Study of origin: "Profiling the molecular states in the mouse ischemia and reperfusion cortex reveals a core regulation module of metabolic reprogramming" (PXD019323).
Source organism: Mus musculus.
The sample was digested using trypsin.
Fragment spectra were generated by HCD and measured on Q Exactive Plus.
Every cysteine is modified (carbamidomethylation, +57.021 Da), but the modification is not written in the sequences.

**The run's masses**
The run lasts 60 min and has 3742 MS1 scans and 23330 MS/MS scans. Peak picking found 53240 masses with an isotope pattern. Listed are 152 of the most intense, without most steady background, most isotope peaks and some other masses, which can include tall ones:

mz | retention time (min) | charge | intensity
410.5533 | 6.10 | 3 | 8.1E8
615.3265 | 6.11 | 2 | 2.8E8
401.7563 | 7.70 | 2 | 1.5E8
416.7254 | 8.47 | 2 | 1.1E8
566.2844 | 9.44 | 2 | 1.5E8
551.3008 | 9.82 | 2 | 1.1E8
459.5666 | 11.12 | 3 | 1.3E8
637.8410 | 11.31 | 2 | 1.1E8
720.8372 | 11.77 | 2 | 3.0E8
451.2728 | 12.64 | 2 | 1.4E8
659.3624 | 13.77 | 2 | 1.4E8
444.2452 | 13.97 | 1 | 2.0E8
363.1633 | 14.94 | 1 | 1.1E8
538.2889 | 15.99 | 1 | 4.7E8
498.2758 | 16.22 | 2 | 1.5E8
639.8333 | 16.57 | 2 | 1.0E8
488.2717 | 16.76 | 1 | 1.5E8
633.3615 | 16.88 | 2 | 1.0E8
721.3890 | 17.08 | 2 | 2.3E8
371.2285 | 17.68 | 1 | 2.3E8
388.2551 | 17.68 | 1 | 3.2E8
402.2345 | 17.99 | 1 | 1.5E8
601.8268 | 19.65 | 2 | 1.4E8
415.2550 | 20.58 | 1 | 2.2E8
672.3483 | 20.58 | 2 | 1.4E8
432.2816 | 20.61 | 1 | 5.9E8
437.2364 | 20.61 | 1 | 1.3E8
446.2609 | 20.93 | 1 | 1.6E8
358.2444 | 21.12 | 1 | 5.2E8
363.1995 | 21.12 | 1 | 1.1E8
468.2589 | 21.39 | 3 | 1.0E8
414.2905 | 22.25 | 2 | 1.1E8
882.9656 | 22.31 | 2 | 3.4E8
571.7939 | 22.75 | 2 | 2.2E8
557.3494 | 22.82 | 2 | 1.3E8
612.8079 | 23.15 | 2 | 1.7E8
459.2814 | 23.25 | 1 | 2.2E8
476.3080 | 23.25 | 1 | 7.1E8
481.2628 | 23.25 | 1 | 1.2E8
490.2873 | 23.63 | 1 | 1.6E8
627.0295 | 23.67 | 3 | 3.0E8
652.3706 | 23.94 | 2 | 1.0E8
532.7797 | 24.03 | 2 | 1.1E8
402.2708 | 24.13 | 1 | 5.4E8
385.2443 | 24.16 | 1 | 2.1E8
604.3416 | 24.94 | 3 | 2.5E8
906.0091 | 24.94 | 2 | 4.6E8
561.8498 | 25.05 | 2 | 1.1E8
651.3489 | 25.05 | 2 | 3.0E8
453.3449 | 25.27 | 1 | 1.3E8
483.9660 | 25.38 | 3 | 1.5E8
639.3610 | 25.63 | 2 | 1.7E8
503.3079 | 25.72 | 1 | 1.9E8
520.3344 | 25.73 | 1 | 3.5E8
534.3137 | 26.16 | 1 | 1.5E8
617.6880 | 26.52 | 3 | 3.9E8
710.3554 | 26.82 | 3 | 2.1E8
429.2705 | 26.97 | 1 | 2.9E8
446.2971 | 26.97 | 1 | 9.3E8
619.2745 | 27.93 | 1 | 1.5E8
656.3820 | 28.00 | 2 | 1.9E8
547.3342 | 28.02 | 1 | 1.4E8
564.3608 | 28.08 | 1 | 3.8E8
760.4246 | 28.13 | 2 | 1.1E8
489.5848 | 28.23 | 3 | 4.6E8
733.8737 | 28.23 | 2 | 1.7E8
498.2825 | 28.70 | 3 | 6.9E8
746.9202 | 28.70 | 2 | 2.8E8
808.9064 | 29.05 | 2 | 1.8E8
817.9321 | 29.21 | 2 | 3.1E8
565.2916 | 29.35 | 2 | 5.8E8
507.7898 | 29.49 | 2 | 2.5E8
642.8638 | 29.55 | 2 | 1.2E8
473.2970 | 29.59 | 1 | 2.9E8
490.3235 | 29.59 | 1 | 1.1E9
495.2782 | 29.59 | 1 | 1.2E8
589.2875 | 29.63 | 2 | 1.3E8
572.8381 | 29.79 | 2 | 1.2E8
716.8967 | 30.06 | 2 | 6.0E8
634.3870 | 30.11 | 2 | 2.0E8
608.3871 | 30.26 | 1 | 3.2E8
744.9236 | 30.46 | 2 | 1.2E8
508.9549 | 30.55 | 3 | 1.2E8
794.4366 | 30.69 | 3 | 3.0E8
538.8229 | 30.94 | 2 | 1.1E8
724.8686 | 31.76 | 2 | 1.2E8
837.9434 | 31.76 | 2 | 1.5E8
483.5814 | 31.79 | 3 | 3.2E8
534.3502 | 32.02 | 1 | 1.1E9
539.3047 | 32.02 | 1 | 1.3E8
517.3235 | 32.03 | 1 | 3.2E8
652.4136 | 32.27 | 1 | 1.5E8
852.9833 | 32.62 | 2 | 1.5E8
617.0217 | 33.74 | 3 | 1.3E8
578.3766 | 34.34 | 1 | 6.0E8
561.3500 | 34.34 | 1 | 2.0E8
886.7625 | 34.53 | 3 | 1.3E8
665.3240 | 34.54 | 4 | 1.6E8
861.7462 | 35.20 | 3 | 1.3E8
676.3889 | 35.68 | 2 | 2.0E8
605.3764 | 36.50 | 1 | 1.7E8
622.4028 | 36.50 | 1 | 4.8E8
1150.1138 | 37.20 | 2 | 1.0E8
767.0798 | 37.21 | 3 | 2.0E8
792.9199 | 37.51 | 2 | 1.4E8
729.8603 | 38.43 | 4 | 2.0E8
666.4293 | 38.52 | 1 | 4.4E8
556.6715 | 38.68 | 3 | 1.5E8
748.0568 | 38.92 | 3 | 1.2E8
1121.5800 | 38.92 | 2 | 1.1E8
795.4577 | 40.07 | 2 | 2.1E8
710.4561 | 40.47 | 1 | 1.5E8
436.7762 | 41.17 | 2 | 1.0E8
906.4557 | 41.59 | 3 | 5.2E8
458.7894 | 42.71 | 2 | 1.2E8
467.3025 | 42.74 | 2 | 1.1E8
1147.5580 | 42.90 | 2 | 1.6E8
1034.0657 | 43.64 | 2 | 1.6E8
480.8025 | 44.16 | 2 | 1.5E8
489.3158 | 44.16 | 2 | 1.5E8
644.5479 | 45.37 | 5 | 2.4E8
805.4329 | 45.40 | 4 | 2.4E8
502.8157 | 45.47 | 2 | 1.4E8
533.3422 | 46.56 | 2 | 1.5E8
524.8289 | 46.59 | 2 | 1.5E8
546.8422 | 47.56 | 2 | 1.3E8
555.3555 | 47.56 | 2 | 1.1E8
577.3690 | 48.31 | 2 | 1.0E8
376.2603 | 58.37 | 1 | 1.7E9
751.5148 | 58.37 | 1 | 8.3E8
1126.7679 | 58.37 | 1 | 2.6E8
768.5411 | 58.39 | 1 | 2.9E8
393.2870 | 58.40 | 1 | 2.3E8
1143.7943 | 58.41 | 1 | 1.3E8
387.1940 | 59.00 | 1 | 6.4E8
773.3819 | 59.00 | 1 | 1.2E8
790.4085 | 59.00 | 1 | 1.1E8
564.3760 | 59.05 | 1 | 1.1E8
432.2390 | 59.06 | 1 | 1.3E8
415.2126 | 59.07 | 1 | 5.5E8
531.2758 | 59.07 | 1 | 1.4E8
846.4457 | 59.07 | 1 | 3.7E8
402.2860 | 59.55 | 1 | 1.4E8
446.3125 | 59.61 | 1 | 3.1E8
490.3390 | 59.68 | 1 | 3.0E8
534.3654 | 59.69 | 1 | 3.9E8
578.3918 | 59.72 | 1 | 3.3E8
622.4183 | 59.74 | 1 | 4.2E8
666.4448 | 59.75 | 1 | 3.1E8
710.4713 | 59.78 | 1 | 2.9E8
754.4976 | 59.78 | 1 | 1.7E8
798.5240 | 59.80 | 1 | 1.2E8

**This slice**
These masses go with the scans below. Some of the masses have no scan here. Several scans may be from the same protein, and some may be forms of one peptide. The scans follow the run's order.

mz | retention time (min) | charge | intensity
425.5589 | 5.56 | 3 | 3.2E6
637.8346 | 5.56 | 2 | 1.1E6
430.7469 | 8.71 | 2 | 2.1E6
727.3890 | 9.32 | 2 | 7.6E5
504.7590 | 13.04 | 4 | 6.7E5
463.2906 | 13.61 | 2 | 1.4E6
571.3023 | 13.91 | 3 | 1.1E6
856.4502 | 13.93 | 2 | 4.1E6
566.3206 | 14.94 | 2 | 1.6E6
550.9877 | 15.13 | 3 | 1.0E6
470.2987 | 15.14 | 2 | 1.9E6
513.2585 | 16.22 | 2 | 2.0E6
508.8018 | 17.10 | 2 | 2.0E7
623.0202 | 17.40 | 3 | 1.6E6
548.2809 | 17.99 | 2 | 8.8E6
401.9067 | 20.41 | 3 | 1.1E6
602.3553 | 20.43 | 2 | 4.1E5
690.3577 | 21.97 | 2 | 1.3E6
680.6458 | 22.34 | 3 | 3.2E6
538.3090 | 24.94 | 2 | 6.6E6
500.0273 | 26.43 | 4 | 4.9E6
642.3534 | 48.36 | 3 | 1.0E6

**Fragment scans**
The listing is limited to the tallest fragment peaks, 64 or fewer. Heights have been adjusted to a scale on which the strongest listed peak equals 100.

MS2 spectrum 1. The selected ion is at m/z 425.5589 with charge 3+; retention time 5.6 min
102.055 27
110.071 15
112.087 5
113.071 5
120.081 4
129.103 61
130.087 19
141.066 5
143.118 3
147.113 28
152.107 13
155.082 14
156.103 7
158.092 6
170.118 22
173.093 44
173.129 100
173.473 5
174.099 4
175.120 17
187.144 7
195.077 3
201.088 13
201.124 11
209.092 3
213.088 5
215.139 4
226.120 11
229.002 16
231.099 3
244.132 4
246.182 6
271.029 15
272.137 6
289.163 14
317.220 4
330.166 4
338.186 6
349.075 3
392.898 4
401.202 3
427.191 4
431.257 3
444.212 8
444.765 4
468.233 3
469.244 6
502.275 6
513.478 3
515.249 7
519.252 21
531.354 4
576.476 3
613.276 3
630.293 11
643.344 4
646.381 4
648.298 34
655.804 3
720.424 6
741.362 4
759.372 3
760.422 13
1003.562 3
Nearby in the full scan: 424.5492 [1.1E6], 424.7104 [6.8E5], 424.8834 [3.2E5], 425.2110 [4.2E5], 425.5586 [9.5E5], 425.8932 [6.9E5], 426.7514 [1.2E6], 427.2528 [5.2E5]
Peptide candidates:
- AEADKNDK[hydroxyisobutyryl]AVK - 90%
Source protein: Heat shock protein HSP 90-beta (Hsp90ab1, P11499)
Peak assignments: y1 147.113, y2 246.182, y3 317.220, y4 531.354, y5 646.381, y6 760.422, y7^2 444.765, y8^2 502.275, b2 201.088, b5 515.249, y1-H2O 129.103, y1-NH3 130.087, a2 173.093, a3 244.132, DK[hydroxyisobutyryl]A internal 401.202, NDK[hydroxyisobutyryl] internal 444.212, Imm-E 102.055

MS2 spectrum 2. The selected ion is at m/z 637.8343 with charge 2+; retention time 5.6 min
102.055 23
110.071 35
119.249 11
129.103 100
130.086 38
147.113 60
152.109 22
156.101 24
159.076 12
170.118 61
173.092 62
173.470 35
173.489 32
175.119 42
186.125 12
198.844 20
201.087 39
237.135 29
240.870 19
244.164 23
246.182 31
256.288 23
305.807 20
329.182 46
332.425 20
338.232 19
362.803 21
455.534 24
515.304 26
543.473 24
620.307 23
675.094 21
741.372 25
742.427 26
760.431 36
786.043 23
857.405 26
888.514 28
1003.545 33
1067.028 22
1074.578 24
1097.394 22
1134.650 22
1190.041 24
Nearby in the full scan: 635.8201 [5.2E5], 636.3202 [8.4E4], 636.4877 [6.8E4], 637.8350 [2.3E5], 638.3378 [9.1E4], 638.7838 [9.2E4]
Same neutral mass as scan 1, in a different charge state and at about the same time. Shared peaks include that scan's b2, y1 and y2.
Peptide candidates:
- AEADKNDK[hydroxyisobutyryl]AVK - 85%
- another sequence or form - 15%
Source protein: Heat shock protein HSP 90-beta (Hsp90ab1, P11499)
Peak assignments: y1 147.113, y2 246.182, y7 888.514, y8 1003.545, y9 1074.578, b2 201.087, y1-H2O 129.103, y1-NH3 130.086, a2 173.092, Imm-E 102.055

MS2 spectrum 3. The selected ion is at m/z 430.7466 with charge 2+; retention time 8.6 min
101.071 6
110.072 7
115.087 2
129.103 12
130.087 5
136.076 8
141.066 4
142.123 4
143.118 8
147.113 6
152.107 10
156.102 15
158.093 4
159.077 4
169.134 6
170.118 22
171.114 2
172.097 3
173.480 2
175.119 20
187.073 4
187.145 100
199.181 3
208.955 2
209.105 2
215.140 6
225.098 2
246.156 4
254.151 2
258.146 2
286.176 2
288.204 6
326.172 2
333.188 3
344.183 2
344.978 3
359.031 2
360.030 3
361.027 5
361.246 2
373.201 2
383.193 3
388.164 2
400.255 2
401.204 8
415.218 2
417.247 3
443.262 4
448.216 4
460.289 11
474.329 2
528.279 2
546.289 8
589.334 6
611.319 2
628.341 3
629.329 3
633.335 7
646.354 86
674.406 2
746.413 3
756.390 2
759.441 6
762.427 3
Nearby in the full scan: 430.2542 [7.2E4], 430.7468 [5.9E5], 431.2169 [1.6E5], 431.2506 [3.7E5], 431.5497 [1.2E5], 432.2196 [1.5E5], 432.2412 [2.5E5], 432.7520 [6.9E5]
Peptide candidates:
- TVAEAK[hydroxyisobutyryl]R - 40%
- another sequence or form - 60%
Source protein: Protein CBFA2T1 (Runx1t1, Q61909), if the peptide is right
Peak assignments: y1 175.119, y3 460.289, y4 589.334, y6 759.441, b4 401.204, y1-NH3 158.093, y3-NH3 443.262, b3-H2O 254.151, b4-H2O 383.193

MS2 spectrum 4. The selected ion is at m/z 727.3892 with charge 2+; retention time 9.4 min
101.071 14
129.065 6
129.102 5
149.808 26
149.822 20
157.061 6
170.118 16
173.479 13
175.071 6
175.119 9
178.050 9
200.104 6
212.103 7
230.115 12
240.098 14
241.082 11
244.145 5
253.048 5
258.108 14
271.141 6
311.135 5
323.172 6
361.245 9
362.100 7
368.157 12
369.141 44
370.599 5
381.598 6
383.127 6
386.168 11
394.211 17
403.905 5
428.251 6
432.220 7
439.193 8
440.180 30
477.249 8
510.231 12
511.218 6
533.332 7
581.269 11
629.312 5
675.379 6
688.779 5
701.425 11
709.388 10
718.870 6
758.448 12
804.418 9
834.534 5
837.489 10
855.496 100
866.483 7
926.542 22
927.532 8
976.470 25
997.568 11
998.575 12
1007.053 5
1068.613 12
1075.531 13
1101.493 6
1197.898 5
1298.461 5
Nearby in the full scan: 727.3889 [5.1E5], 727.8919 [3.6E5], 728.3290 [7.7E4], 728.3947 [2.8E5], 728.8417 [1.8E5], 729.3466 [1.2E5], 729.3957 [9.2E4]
Peptide candidates:
- QEQAAAPGPAATK[hydroxyisobutyryl]K - 85%
- another sequence or form - 15%
Source protein: Cell cycle exit and neuronal differentiation protein 1 (Cend1, Q9JKC6)
Peak assignments: y2 361.245, y4 533.332, y6 701.425, y7 758.448, y8 855.496, y8^2 428.251, y9 926.542, y10 997.568, y11 1068.613, b2 258.108, b3 386.168, y1-H2O 129.102, y8-H2O 837.489, b2-H2O 240.098, b2-NH3 241.082, b3-H2O 368.157, b3-NH3 369.141, b4-H2O 439.193, b4-NH3 440.180, b5-H2O 510.231, b5-NH3 511.218, b6-H2O 581.269, b12-H2O 1075.531, a1 101.071, a2 230.115, p-NH3^2 718.870, QA internal 200.104, QAA internal 271.141, APGP internal 323.172, PGPAA internal 394.211, y10+i 998.575

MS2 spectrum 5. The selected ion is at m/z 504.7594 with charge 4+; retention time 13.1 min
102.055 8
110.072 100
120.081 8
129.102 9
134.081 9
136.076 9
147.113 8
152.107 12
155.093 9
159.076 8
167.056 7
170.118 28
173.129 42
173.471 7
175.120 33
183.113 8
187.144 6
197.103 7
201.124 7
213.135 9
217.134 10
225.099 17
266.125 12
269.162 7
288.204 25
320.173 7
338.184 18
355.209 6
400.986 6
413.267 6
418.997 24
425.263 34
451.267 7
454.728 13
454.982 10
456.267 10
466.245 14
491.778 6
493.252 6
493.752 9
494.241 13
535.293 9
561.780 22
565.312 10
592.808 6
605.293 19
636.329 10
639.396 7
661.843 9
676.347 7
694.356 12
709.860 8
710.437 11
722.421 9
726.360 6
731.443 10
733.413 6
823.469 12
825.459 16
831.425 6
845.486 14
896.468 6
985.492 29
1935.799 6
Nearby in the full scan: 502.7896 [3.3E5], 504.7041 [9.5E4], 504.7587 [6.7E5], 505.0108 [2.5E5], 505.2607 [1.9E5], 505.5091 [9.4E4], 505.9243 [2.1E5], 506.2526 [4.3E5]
Peptide candidates:
- SLHQVEISHCDAK[hydroxyisobutyryl]HIR - 90%
Source protein: Nischarin (Nisch, Q80TM9)
Peak assignments: y1 175.120, y2 288.204, y3 425.263, y3^2 213.135, y4 639.396, y5 710.437, y6 825.459, y7 985.492, y7^2 493.252, y8^2 561.780, y9^2 605.293, y10^2 661.843, y11^2 726.360, y14^4 454.728, b2 201.124, b3 338.184, b4 466.245, b5 565.312, b6 694.356, b2-H2O 183.113, b3-H2O 320.173, b6-H2O 676.347, a2 173.129, SH-CO internal 197.103, SH internal 225.099, HQ internal 266.125, HQVE internal 494.241, Imm-E 102.055, Imm-H 110.072, y14^4+i 454.982

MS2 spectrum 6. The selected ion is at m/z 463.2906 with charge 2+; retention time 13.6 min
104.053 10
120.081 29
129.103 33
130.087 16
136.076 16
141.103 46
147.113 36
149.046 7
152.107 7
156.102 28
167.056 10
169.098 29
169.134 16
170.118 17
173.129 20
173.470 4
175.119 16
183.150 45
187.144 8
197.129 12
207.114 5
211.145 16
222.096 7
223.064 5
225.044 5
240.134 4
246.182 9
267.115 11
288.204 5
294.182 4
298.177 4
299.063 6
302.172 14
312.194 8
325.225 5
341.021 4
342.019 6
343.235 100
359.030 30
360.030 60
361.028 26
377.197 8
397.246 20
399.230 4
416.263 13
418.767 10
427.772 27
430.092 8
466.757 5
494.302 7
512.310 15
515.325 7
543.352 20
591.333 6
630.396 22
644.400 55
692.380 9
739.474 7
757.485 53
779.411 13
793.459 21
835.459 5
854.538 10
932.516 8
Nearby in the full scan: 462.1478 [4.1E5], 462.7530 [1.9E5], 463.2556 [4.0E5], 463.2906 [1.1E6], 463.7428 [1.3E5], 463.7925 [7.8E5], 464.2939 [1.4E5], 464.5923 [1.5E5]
Peptide candidates:
- APLTK[Lactyl]PVK - 90%
Source protein: Cell cycle exit and neuronal differentiation protein 1 (Cend1, Q9JKC6)
Peak assignments: y1 147.113, y2 246.182, y3 343.235, y4 543.352, y5 644.400, y6 757.485, y7 854.538, y7^2 427.772, b2 169.098, y1-H2O 129.103, y1-NH3 130.087, y3-H2O 325.225, y6-H2O 739.474, y7-H2O^2 418.767, a2 141.103, PLT-H2O internal 294.182, PLT internal 312.194, K[Lactyl]PV internal 397.246, PLTK[Lactyl] internal 512.310

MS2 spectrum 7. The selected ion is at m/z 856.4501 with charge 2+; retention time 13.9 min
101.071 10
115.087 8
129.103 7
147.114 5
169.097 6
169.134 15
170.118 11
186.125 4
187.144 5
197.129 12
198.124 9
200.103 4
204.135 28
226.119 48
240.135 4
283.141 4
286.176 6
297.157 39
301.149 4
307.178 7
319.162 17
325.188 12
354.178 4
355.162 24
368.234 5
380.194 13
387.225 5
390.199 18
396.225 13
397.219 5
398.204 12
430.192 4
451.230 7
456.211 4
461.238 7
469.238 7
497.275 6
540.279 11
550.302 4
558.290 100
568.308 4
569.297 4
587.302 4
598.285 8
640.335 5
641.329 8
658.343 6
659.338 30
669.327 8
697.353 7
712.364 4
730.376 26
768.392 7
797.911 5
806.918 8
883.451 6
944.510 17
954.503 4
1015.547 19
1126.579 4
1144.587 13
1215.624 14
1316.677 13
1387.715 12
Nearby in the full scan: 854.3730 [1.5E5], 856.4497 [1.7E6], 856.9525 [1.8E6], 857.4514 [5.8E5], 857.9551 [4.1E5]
Peptide candidates:
- VPQATAEAK[hydroxyisobutyryl]ATPAADGK - 90%
Source protein: Cell cycle exit and neuronal differentiation protein 1 (Cend1, Q9JKC6)
Peak assignments: y1 147.114, y2 204.135, y3 319.162, y4 390.199, y5 461.238, y6 558.290, y7 659.338, y8 730.376, y9 944.510, y10 1015.547, y11 1144.587, y12 1215.624, y13 1316.677, y14 1387.715, y16^2 806.918, b2 197.129, b3 325.188, b4 396.225, b5 497.275, b6 568.308, b7 697.353, b8 768.392, y1-H2O 129.103, y2-H2O 186.125, y3-H2O 301.149, y6-H2O 540.279, y7-H2O 641.329, y8-H2O 712.364, y11-H2O 1126.579, y16-H2O^2 797.911, b3-H2O 307.178, b6-H2O 550.302, b11-NH3^2 569.297, a2 169.134, a4 368.234, PA internal 169.097, PQ-CO internal 198.124, QA internal 200.103, PQ internal 226.119, PAA internal 240.135, AK[hydroxyisobutyryl] internal 286.176, PQA internal 297.157, PAAD internal 355.162, K[hydroxyisobutyryl]AT internal 387.225, PQAT internal 398.204, PQATAE internal 598.285, Imm-Q 101.071

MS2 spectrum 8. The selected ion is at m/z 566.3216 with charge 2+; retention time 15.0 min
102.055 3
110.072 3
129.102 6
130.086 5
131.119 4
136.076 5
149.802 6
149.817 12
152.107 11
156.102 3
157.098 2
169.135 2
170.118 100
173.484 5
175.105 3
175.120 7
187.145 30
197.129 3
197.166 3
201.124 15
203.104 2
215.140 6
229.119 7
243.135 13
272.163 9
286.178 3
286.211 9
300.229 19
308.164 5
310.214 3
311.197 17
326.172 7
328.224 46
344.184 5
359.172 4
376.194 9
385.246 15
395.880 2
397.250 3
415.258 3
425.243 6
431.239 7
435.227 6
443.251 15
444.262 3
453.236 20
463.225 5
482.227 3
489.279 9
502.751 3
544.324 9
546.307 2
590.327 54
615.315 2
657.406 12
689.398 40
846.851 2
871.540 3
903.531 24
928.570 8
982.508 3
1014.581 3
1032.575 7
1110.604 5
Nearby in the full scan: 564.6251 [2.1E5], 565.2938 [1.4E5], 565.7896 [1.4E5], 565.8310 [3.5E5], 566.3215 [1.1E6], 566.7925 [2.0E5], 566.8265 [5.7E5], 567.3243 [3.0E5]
Peptide candidates:
- VEK[hydroxyisobutyryl]VTISNR - 90%
Source protein: Heat shock protein HSP 90-beta (Hsp90ab1, P11499)
Peak assignments: y1 175.120, y3 376.194, y4 489.279, y5 590.327, y6 689.398, y7 903.531, y8 1032.575, b2 229.119, b3 443.251, y3-NH3 359.172, b3-H2O 425.243, a2 201.124, a3 415.258, Imm-E 102.055

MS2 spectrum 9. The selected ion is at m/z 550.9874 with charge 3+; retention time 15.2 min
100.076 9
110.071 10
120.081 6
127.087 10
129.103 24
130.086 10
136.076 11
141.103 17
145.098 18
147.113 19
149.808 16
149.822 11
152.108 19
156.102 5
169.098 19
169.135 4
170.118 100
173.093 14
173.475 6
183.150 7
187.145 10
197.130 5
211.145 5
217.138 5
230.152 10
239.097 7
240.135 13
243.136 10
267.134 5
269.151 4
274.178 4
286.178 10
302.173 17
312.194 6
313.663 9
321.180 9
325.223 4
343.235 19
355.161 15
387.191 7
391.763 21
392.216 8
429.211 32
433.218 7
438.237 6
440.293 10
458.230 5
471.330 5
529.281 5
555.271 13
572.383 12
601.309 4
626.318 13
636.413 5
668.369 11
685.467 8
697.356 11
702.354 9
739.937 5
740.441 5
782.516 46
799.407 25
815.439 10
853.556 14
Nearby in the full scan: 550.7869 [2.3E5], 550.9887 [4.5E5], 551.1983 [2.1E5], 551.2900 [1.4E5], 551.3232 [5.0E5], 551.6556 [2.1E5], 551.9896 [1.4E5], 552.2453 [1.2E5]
Peptide candidates:
- ATPAADGK[hydroxyisobutyryl]APLTKPVK - 85%
- another sequence or form - 15%
Source protein: Cell cycle exit and neuronal differentiation protein 1 (Cend1, Q9JKC6)
Peak assignments: y1 147.113, y3 343.235, y4 471.330, y5 572.383, y6 685.467, y7 782.516, y7^2 391.763, y8 853.556, y14^2 739.937, b2 173.093, y1-H2O 129.103, y1-NH3 130.086, y3-H2O 325.223, a2 145.098, PAA internal 240.135, PLT internal 312.194, PAAD internal 355.161, DGK[hydroxyisobutyryl] internal 387.191, ADGK[hydroxyisobutyryl] internal 458.230, PAADGK[hydroxyisobutyryl] internal 626.318, PLTKPV internal 636.413, y14^2+i 740.441

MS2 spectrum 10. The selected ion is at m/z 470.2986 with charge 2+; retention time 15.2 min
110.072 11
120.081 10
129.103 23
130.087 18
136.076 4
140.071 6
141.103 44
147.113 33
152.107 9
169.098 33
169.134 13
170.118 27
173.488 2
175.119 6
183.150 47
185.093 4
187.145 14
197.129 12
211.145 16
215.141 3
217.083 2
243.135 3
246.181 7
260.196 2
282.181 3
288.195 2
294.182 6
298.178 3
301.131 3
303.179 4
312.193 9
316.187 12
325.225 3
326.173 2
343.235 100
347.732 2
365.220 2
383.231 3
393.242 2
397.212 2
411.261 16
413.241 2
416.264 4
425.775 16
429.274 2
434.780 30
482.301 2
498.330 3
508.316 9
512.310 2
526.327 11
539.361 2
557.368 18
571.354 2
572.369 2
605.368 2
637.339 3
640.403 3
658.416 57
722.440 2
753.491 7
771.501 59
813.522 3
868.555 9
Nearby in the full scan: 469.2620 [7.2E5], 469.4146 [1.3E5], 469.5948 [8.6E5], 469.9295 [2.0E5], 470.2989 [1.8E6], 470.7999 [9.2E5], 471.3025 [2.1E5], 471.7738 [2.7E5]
Against scan 6, the neutral mass is about 14.02 Da heavier. The peaks in common include scan 6's b2, y1, y2 and y3. Moved by the same mass, divided by the ion's charge: that scan's y4 to 557.368, y5 to 658.416, y6 to 771.501, y7 to 868.555, y7^2 to 434.780.
Peptide candidates:
- APLTK[hydroxyisobutyryl]PVK - 90%
Source protein: Cell cycle exit and neuronal differentiation protein 1 (Cend1, Q9JKC6)
Peak assignments: y1 147.113, y2 246.181, y3 343.235, y4 557.368, y5 658.416, y6 771.501, y7 868.555, y7^2 434.780, b2 169.098, b3 282.181, b4 383.231, y1-H2O 129.103, y1-NH3 130.087, y3-H2O 325.225, y4-H2O 539.361, y5-H2O 640.403, y6-H2O 753.491, y7-H2O^2 425.775, b4-H2O 365.220, a2 141.103, PV-CO internal 169.134, PL-CO internal 183.150, LT-CO internal 187.145, PV internal 197.129, PL internal 211.145, LT internal 215.141, TK[hydroxyisobutyryl]-CO internal 288.195, TK[hydroxyisobutyryl]-H2O internal 298.178, K[hydroxyisobutyryl]P internal 312.193, TK[hydroxyisobutyryl] internal 316.187, K[hydroxyisobutyryl]PV internal 411.261, TK[hydroxyisobutyryl]P internal 413.241, LTK[hydroxyisobutyryl] internal 429.274, TK[hydroxyisobutyryl]PV internal 512.310, PLTK[hydroxyisobutyryl] internal 526.327

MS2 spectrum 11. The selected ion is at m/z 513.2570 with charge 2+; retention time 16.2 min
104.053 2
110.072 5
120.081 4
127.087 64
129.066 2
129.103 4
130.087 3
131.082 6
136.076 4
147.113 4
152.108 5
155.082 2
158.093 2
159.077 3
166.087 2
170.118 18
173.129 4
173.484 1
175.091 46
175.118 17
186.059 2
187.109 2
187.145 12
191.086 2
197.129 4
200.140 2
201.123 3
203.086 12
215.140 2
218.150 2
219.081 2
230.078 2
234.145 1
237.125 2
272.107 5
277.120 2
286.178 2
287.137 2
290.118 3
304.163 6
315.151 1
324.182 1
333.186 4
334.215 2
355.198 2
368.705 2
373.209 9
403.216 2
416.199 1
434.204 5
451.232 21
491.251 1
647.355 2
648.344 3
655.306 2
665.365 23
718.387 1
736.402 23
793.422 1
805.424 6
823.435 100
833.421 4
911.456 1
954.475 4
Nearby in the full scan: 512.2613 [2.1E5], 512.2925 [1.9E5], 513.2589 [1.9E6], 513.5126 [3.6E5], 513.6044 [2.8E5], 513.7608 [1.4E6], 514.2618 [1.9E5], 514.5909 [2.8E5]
Peptide candidates:
- AMSAK[hydroxyisobutyryl]FER - 90%
Source protein: Dipeptidyl peptidase 3 (Dpp3, Q99KK7)
Peak assignments: y1 175.118, y2 304.163, y3 451.232, y4 665.365, y4^2 333.186, y5 736.402, y5^2 368.705, y6 823.435, y7 954.475, b2 203.086, b3 290.118, y1-NH3 158.093, y2-NH3 287.137, y3-NH3 434.204, y4-H2O 647.355, y4-NH3 648.344, y4-H2O^2 324.182, y5-H2O 718.387, y6-H2O 805.424, y6-H2O^2 403.216, b3-H2O 272.107, a2 175.091, SA-CO internal 131.082, SA internal 159.077, MS-CO internal 191.086, MS internal 219.081, FE internal 277.120, AK[hydroxyisobutyryl] internal 286.178, SAK[hydroxyisobutyryl]-H2O internal 355.198, SAK[hydroxyisobutyryl] internal 373.209, K[hydroxyisobutyryl]FE internal 491.251, Imm-M 104.053, Imm-F 120.081

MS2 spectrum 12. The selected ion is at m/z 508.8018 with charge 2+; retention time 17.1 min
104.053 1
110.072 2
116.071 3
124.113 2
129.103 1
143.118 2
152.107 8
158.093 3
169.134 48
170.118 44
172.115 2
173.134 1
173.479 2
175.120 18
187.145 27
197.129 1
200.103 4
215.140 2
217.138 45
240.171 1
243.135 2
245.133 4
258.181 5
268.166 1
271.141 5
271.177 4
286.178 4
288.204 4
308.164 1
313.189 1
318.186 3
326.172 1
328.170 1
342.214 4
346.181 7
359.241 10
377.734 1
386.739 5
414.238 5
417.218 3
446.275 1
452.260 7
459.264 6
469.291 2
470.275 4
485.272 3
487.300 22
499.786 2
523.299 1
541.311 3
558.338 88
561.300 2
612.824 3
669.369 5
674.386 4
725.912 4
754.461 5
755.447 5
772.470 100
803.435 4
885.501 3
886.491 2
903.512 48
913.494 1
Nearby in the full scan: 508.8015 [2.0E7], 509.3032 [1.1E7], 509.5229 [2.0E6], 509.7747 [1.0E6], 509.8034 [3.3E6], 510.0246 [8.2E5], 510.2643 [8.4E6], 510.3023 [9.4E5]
Peptide candidates:
- IMK[hydroxyisobutyryl]AQALR - 90%
Source protein: Heat shock protein HSP 90-beta (Hsp90ab1, P11499) (or a close relative)
Peak assignments: y1 175.120, y2 288.204, y3 359.241, y4 487.300, y5 558.338, y6 772.470, y6^2 386.739, y7 903.512, y7^2 452.260, b2 245.133, b3 459.264, y1-NH3 158.093, y2-NH3 271.177, y3-NH3 342.214, y4-H2O 469.291, y4-NH3 470.275, y5-NH3 541.311, y6-NH3 755.447, y7-NH3 886.491, a2 217.138, AQ internal 200.103, K[hydroxyisobutyryl]A-CO internal 258.181, AQA internal 271.141, K[hydroxyisobutyryl]A internal 286.178, QAL internal 313.189, MK[hydroxyisobutyryl]-CO internal 318.186, MK[hydroxyisobutyryl] internal 346.181, K[hydroxyisobutyryl]AQ internal 414.238, MK[hydroxyisobutyryl]A internal 417.218, K[hydroxyisobutyryl]AQA internal 485.272, Imm-M 104.053

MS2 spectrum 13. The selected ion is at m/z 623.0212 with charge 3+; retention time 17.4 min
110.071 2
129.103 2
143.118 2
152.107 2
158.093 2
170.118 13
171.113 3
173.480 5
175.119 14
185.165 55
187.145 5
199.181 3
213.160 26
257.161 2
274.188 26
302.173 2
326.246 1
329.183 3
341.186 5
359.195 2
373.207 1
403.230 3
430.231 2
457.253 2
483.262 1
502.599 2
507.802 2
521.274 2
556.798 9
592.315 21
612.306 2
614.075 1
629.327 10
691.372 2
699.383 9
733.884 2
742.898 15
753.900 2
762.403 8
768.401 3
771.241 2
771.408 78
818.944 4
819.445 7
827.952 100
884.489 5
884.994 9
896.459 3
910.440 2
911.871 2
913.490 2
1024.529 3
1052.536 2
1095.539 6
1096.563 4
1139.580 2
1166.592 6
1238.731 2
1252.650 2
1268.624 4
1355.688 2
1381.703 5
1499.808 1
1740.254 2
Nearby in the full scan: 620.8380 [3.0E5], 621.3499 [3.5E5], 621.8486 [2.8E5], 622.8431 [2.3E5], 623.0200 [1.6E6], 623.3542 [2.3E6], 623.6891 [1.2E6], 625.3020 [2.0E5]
Peptide candidates:
- VILGSK[hydroxyisobutyryl]AAQQRPEEVR - 90%
Source protein: Dipeptidyl peptidase 3 (Dpp3, Q99KK7)
Peak assignments: y1 175.119, y2 274.188, y3 403.230, y5 629.327, y7 913.490, y7^2 457.253, y8^2 521.274, y9^2 556.798, y10^2 592.315, y11^2 699.383, y12^2 742.898, y13^2 771.408, y14^2 827.952, y15^2 884.489, b2 213.160, b3 326.246, b11 1238.731, y1-NH3 158.093, y2-NH3 257.161, y5-NH3 612.306, y6-NH3 768.401, y7-NH3 896.459, y8-NH3 1024.529, y10-NH3 1166.592, y12-H2O^2 733.884, y13-H2O^2 762.403, y14-H2O^2 818.944, y14-NH3^2 819.445, a2 185.165, LG-CO internal 143.118, LG internal 171.113, SK[hydroxyisobutyryl] internal 302.173, GSK[hydroxyisobutyryl]-H2O internal 341.186, GSK[hydroxyisobutyryl] internal 359.195, SK[hydroxyisobutyryl]A internal 373.207, GSK[hydroxyisobutyryl]A internal 430.231, y15^2+i 884.994

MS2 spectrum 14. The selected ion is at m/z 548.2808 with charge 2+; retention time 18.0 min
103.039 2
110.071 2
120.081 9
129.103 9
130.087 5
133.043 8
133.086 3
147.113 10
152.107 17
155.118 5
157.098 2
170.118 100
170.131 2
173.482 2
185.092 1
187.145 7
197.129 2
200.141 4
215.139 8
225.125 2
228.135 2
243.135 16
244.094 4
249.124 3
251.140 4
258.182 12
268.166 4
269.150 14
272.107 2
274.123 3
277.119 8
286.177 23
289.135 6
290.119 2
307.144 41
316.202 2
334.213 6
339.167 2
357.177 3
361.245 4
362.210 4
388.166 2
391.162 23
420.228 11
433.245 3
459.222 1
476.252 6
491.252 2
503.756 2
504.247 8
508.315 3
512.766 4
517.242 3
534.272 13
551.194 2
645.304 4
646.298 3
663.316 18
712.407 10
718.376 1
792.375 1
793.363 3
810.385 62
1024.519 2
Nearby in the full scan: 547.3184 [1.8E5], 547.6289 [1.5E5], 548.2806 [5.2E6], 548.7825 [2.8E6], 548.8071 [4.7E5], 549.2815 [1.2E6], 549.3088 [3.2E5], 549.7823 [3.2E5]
Peptide candidates:
- AK[hydroxyisobutyryl]FENLCK - 90%
Source protein: Heat shock protein HSP 90-beta (Hsp90ab1, P11499)
Peak assignments: y1 147.113, y2 307.144, y3 420.228, y4 534.272, y5 663.316, y6 810.385, y7 1024.519, y7^2 512.766, b2 286.177, b3 433.245, y1-H2O 129.103, y1-NH3 130.087, y2-H2O 289.135, y2-NH3 290.119, y4-NH3 517.242, y5-H2O 645.304, y6-H2O 792.375, y6-NH3 793.363, y7-H2O^2 503.756, y7-NH3^2 504.247, b2-H2O 268.166, b2-NH3 269.150, a2 258.182, NL-CO internal 200.141, NL internal 228.135, EN internal 244.094, FE-CO internal 249.124, LC internal 274.123, FE internal 277.119, K[hydroxyisobutyryl]F-CO internal 334.213, ENL-H2O internal 339.167, ENL internal 357.177, K[hydroxyisobutyryl]F internal 362.210, NLC internal 388.166, FEN internal 391.162, K[hydroxyisobutyryl]FE internal 491.252, Imm-F 120.081, Imm-C(cam) 133.043

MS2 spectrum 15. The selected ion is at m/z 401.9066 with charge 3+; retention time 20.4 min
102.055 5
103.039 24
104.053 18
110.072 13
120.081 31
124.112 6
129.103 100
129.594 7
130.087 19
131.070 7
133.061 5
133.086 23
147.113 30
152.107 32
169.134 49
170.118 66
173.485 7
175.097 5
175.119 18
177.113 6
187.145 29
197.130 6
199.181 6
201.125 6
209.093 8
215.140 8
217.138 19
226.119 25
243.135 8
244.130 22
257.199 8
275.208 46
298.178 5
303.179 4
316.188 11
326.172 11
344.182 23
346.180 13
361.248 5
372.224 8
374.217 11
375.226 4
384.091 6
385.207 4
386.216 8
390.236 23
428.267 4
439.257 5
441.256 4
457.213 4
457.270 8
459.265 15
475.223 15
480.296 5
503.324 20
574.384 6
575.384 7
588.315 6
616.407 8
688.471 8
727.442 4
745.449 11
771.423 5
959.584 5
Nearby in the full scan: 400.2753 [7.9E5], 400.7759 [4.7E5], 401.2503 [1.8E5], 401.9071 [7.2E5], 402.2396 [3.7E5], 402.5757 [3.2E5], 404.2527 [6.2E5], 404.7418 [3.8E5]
Peptide candidates:
- LMK[hydroxyisobutyryl]EILDKK - 90%
Source protein: Heat shock protein HSP 90-beta (Hsp90ab1, P11499)
Peak assignments: y1 147.113, y2 275.208, y3 390.236, y4 503.324, y5 616.407, y6 745.449, y7 959.584, y7^2 480.296, b3 459.265, b4 588.315, y1-H2O 129.103, y1-NH3 130.087, y2-H2O 257.199, y2-NH3^2 129.594, y3-H2O 372.224, y6-H2O 727.442, b3-H2O 441.256, a2 217.138, K[hydroxyisobutyryl]EI-H2O internal 439.257, MK[hydroxyisobutyryl]E-H2O internal 457.213, K[hydroxyisobutyryl]EI internal 457.270, MK[hydroxyisobutyryl]E internal 475.223, Imm-E 102.055, Imm-M 104.053

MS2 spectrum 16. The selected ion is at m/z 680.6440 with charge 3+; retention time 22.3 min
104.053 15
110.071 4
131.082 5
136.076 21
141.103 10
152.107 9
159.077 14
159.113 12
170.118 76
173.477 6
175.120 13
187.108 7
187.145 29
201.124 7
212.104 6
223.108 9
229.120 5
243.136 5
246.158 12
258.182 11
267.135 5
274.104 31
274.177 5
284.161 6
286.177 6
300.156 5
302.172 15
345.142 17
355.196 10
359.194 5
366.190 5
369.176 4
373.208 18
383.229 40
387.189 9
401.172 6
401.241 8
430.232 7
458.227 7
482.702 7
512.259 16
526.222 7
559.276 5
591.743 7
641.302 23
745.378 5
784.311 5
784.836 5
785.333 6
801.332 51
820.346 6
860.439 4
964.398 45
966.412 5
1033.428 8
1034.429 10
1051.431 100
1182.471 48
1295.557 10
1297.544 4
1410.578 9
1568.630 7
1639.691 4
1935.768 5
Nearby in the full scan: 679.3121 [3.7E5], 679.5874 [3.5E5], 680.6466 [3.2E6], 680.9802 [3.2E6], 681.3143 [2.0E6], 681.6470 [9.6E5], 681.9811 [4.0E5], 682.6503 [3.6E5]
Peptide candidates:
- VSK[hydroxyisobutyryl]ASADLMSYCEEHAR - 90%
Source protein: Guanine nucleotide-binding protein G(I)/G(S)/G(O) subunit gamma-12 (Gng12, Q9DAS9)
Peak assignments: y1 175.120, y2 246.158, y4 512.259, y5 641.302, y6 801.332, y6^2 401.172, y7 964.398, y7^2 482.702, y8 1051.431, y8^2 526.222, y9 1182.471, y9^2 591.743, y10 1295.557, y11 1410.578, y13^2 784.836, y14 1639.691, y14^2 820.346, b2 187.108, b3 401.241, b3^2 201.124, b7 745.378, y3-NH3 366.190, y6-NH3 784.311, y8-H2O 1033.428, b3-H2O 383.229, a2 159.113, AS-CO internal 131.082, AS internal 159.077, DL internal 229.120, K[hydroxyisobutyryl]A-CO internal 258.182, SAD internal 274.104, SK[hydroxyisobutyryl]-CO internal 274.177, SK[hydroxyisobutyryl]-H2O internal 284.161, K[hydroxyisobutyryl]A internal 286.177, ADL internal 300.156, SK[hydroxyisobutyryl] internal 302.172, ASAD internal 345.142, SK[hydroxyisobutyryl]A internal 373.208, SADL internal 387.189, Imm-M 104.053, Imm-H 110.071, Imm-Y 136.076, y13^2+i 785.333, y8-H2O+i 1034.429

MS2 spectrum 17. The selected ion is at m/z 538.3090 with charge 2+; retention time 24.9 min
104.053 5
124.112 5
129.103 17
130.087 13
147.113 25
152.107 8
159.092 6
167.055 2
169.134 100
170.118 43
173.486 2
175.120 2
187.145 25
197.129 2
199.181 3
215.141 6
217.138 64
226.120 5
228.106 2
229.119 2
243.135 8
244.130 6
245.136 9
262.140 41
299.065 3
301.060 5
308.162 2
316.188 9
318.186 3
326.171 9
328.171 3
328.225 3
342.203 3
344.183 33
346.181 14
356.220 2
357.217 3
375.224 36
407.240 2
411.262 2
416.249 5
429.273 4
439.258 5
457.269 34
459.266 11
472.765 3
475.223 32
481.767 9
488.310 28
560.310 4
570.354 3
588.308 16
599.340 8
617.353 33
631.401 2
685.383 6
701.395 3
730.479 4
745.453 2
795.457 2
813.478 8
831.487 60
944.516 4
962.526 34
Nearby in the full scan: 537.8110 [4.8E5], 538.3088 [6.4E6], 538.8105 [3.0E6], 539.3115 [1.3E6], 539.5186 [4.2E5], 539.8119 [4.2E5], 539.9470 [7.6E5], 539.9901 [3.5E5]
Compared with scan 15, the neutral mass is about 128.09 Da lighter. Recurring here: that scan's b3, b4 and y1. Moved by the same mass: scan 15's y3 to 262.140 (y2 here), y4 to 375.224 (y3 here), y5 to 488.310 (y4 here), y6 to 617.353 (y5 here), y7 to 831.487 (y6 here).
Peptide candidates:
- LMK[hydroxyisobutyryl]EILDK - 90%
Source protein: Heat shock protein HSP 90-beta (Hsp90ab1, P11499)
Peak assignments: y1 147.113, y2 262.140, y3 375.224, y4 488.310, y5 617.353, y6 831.487, y6^2 416.249, y7 962.526, y7^2 481.767, b2 245.136, b3 459.266, b4 588.308, b5 701.395, y1-H2O 129.103, y1-NH3 130.087, y2-H2O 244.130, y3-H2O 357.217, y5-H2O 599.340, y6-H2O 813.478, y6-H2O^2 407.240, y7-H2O 944.516, y7-H2O^2 472.765, a2 217.138, a4 560.310, EI-CO internal 215.141, LD internal 229.119, EI internal 243.135, K[hydroxyisobutyryl]E-CO internal 316.188, MK[hydroxyisobutyryl]-CO internal 318.186, K[hydroxyisobutyryl]E-H2O internal 326.171, ILD internal 342.203, K[hydroxyisobutyryl]E internal 344.183, MK[hydroxyisobutyryl] internal 346.181, EIL internal 356.220, K[hydroxyisobutyryl]EI-H2O internal 439.258, K[hydroxyisobutyryl]EI internal 457.269, MK[hydroxyisobutyryl]E internal 475.223, K[hydroxyisobutyryl]EIL internal 570.354, Imm-M 104.053

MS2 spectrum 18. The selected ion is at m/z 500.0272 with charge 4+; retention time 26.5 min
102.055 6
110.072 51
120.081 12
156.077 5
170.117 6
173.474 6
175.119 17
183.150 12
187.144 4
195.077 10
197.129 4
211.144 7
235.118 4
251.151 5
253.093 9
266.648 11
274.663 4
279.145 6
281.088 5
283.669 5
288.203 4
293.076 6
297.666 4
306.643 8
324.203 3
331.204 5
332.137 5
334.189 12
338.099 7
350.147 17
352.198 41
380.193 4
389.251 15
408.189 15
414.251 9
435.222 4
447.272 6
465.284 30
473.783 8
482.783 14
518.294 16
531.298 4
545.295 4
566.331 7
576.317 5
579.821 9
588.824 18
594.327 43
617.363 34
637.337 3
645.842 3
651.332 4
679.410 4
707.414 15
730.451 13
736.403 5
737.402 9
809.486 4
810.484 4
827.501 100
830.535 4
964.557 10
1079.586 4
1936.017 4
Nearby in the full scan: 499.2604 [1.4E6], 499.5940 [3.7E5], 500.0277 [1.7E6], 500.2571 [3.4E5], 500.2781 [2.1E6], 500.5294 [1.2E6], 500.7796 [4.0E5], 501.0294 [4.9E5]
Peptide candidates:
- K[hydroxyisobutyryl]HLEINPDHPIVETLR - 90%
Source protein: Heat shock protein HSP 90-beta (Hsp90ab1, P11499)
Peak assignments: y1 175.119, y2 288.203, y3 389.251, y4 518.294, y5 617.363, y6 730.451, y7 827.501, y7^2 414.251, y8 964.557, y8^2 482.783, y9 1079.586, y10^2 588.824, y11^2 645.842, b2 352.198, b3 465.284, b4 594.327, b4^2 297.666, b5 707.414, y7-H2O 809.486, y8-H2O^2 473.783, y10-H2O^2 579.821, y11-NH3^2 637.337, b2-H2O 334.189, b3-H2O 447.272, b4-H2O 576.317, a1 187.144, a2 324.203, a4 566.331, a5 679.410, PI-CO internal 183.150, PI internal 211.144, HP internal 235.118, HL internal 251.151, DH internal 253.093, PDH internal 350.147, HLE internal 380.193, Imm-E 102.055, Imm-H 110.072

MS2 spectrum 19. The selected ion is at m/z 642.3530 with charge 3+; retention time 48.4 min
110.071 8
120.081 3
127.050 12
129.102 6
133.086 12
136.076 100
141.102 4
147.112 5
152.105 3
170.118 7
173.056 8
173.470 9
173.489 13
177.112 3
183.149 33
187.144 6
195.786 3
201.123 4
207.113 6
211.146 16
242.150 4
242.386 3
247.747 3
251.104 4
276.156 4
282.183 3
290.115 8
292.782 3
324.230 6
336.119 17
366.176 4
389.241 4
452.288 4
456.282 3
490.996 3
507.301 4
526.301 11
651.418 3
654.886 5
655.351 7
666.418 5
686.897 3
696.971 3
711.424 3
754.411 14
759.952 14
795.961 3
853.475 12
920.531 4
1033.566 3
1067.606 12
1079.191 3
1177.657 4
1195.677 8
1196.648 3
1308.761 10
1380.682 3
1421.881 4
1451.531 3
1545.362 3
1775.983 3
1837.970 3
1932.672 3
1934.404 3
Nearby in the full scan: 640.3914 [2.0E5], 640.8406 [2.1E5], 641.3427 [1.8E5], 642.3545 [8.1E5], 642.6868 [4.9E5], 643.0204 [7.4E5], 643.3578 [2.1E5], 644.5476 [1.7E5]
Peptide candidates:
- GDYAPILQK[hydroxyisobutyryl]VVEHLEK - 45%
- GDYAPIIQK[hydroxyisobutyryl]VVEHLEK - 45%
Source protein: Dipeptidyl peptidase 3 (Dpp3, Q99KK7)
Peak assignments under the best match: y1 147.112, y2 276.156, y3 389.241, y4 526.301, y5 655.351, y6 754.411, y7 853.475, y8 1067.606, y9 1195.677, y10 1308.761, y10^2 654.886, y11^2 711.424, y12^2 759.952, b2 173.056, b3 336.119, y1-H2O 129.102, y9-H2O 1177.657, PI-CO internal 183.149, PI internal 211.146, LQ internal 242.150, API internal 282.183, PIL internal 324.230, VEH internal 366.176, PILQ internal 452.288, LQK[hydroxyisobutyryl] internal 456.282, PILQK[hydroxyisobutyryl] internal 666.418, Imm-H 110.071, Imm-Y 136.076

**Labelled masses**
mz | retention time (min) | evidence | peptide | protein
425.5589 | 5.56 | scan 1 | AEADKNDK[hydroxyisobutyryl]AVK | Hsp90ab1
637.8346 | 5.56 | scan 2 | AEADKNDK[hydroxyisobutyryl]AVK | Hsp90ab1
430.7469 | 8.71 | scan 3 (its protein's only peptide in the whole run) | TVAEAK[hydroxyisobutyryl]R (only a guess) | Runx1t1, if the peptide is right (rests on one peptide)
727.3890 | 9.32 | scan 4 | QEQAAAPGPAATK[hydroxyisobutyryl]K | Cend1
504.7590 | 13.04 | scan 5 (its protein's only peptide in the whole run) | SLHQVEISHCDAK[hydroxyisobutyryl]HIR | Nisch (rests on one peptide)
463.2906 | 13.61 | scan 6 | APLTK[Lactyl]PVK | Cend1
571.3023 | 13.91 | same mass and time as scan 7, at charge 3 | VPQATAEAK[hydroxyisobutyryl]ATPAADGK | Cend1
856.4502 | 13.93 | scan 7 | VPQATAEAK[hydroxyisobutyryl]ATPAADGK | Cend1
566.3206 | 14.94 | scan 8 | VEK[hydroxyisobutyryl]VTISNR | Hsp90ab1
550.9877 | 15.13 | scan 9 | ATPAADGK[hydroxyisobutyryl]APLTKPVK | Cend1
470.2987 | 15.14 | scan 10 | APLTK[hydroxyisobutyryl]PVK | Cend1
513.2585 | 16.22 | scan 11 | AMSAK[hydroxyisobutyryl]FER | Dpp3
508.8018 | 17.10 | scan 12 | IMK[hydroxyisobutyryl]AQALR | Hsp90ab1 (or a close relative)
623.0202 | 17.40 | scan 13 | VILGSK[hydroxyisobutyryl]AAQQRPEEVR | Dpp3
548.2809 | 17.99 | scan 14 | AK[hydroxyisobutyryl]FENLCK | Hsp90ab1
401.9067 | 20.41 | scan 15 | LMK[hydroxyisobutyryl]EILDKK | Hsp90ab1
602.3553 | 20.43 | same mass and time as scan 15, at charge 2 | LMK[hydroxyisobutyryl]EILDKK | Hsp90ab1
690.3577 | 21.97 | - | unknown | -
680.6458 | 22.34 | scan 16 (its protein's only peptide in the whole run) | VSK[hydroxyisobutyryl]ASADLMSYCEEHAR | Gng12 (rests on one peptide)
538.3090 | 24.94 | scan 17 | LMK[hydroxyisobutyryl]EILDK | Hsp90ab1
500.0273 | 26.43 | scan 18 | K[hydroxyisobutyryl]HLEINPDHPIVETLR | Hsp90ab1
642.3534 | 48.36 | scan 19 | GDYAPILQK[hydroxyisobutyryl]VVEHLEK (I or L uncertain) | Dpp3

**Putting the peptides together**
- Scans 1, 2, 8, 12, 14, 15, 17 and 18: 7 peptides of Heat shock protein HSP 90-beta (Hsp90ab1, P11499). These scans cover residues 558-583, 605-612, 624-639 and 642-652 of its 724 residues. 1 of the peptides could also come from a close relative.
- Scans 4, 6, 7, 9 and 10: 4 peptides of Cell cycle exit and neuronal differentiation protein 1 (Cend1, Q9JKC6). These scans cover residues 17-41 and 49-62 of its 149 residues.
- Scans 11, 13 and 19: 3 peptides of Dipeptidyl peptidase 3 (Dpp3, Q99KK7). These scans cover residues 126-141, 249-264 and 338-345 of its 738 residues.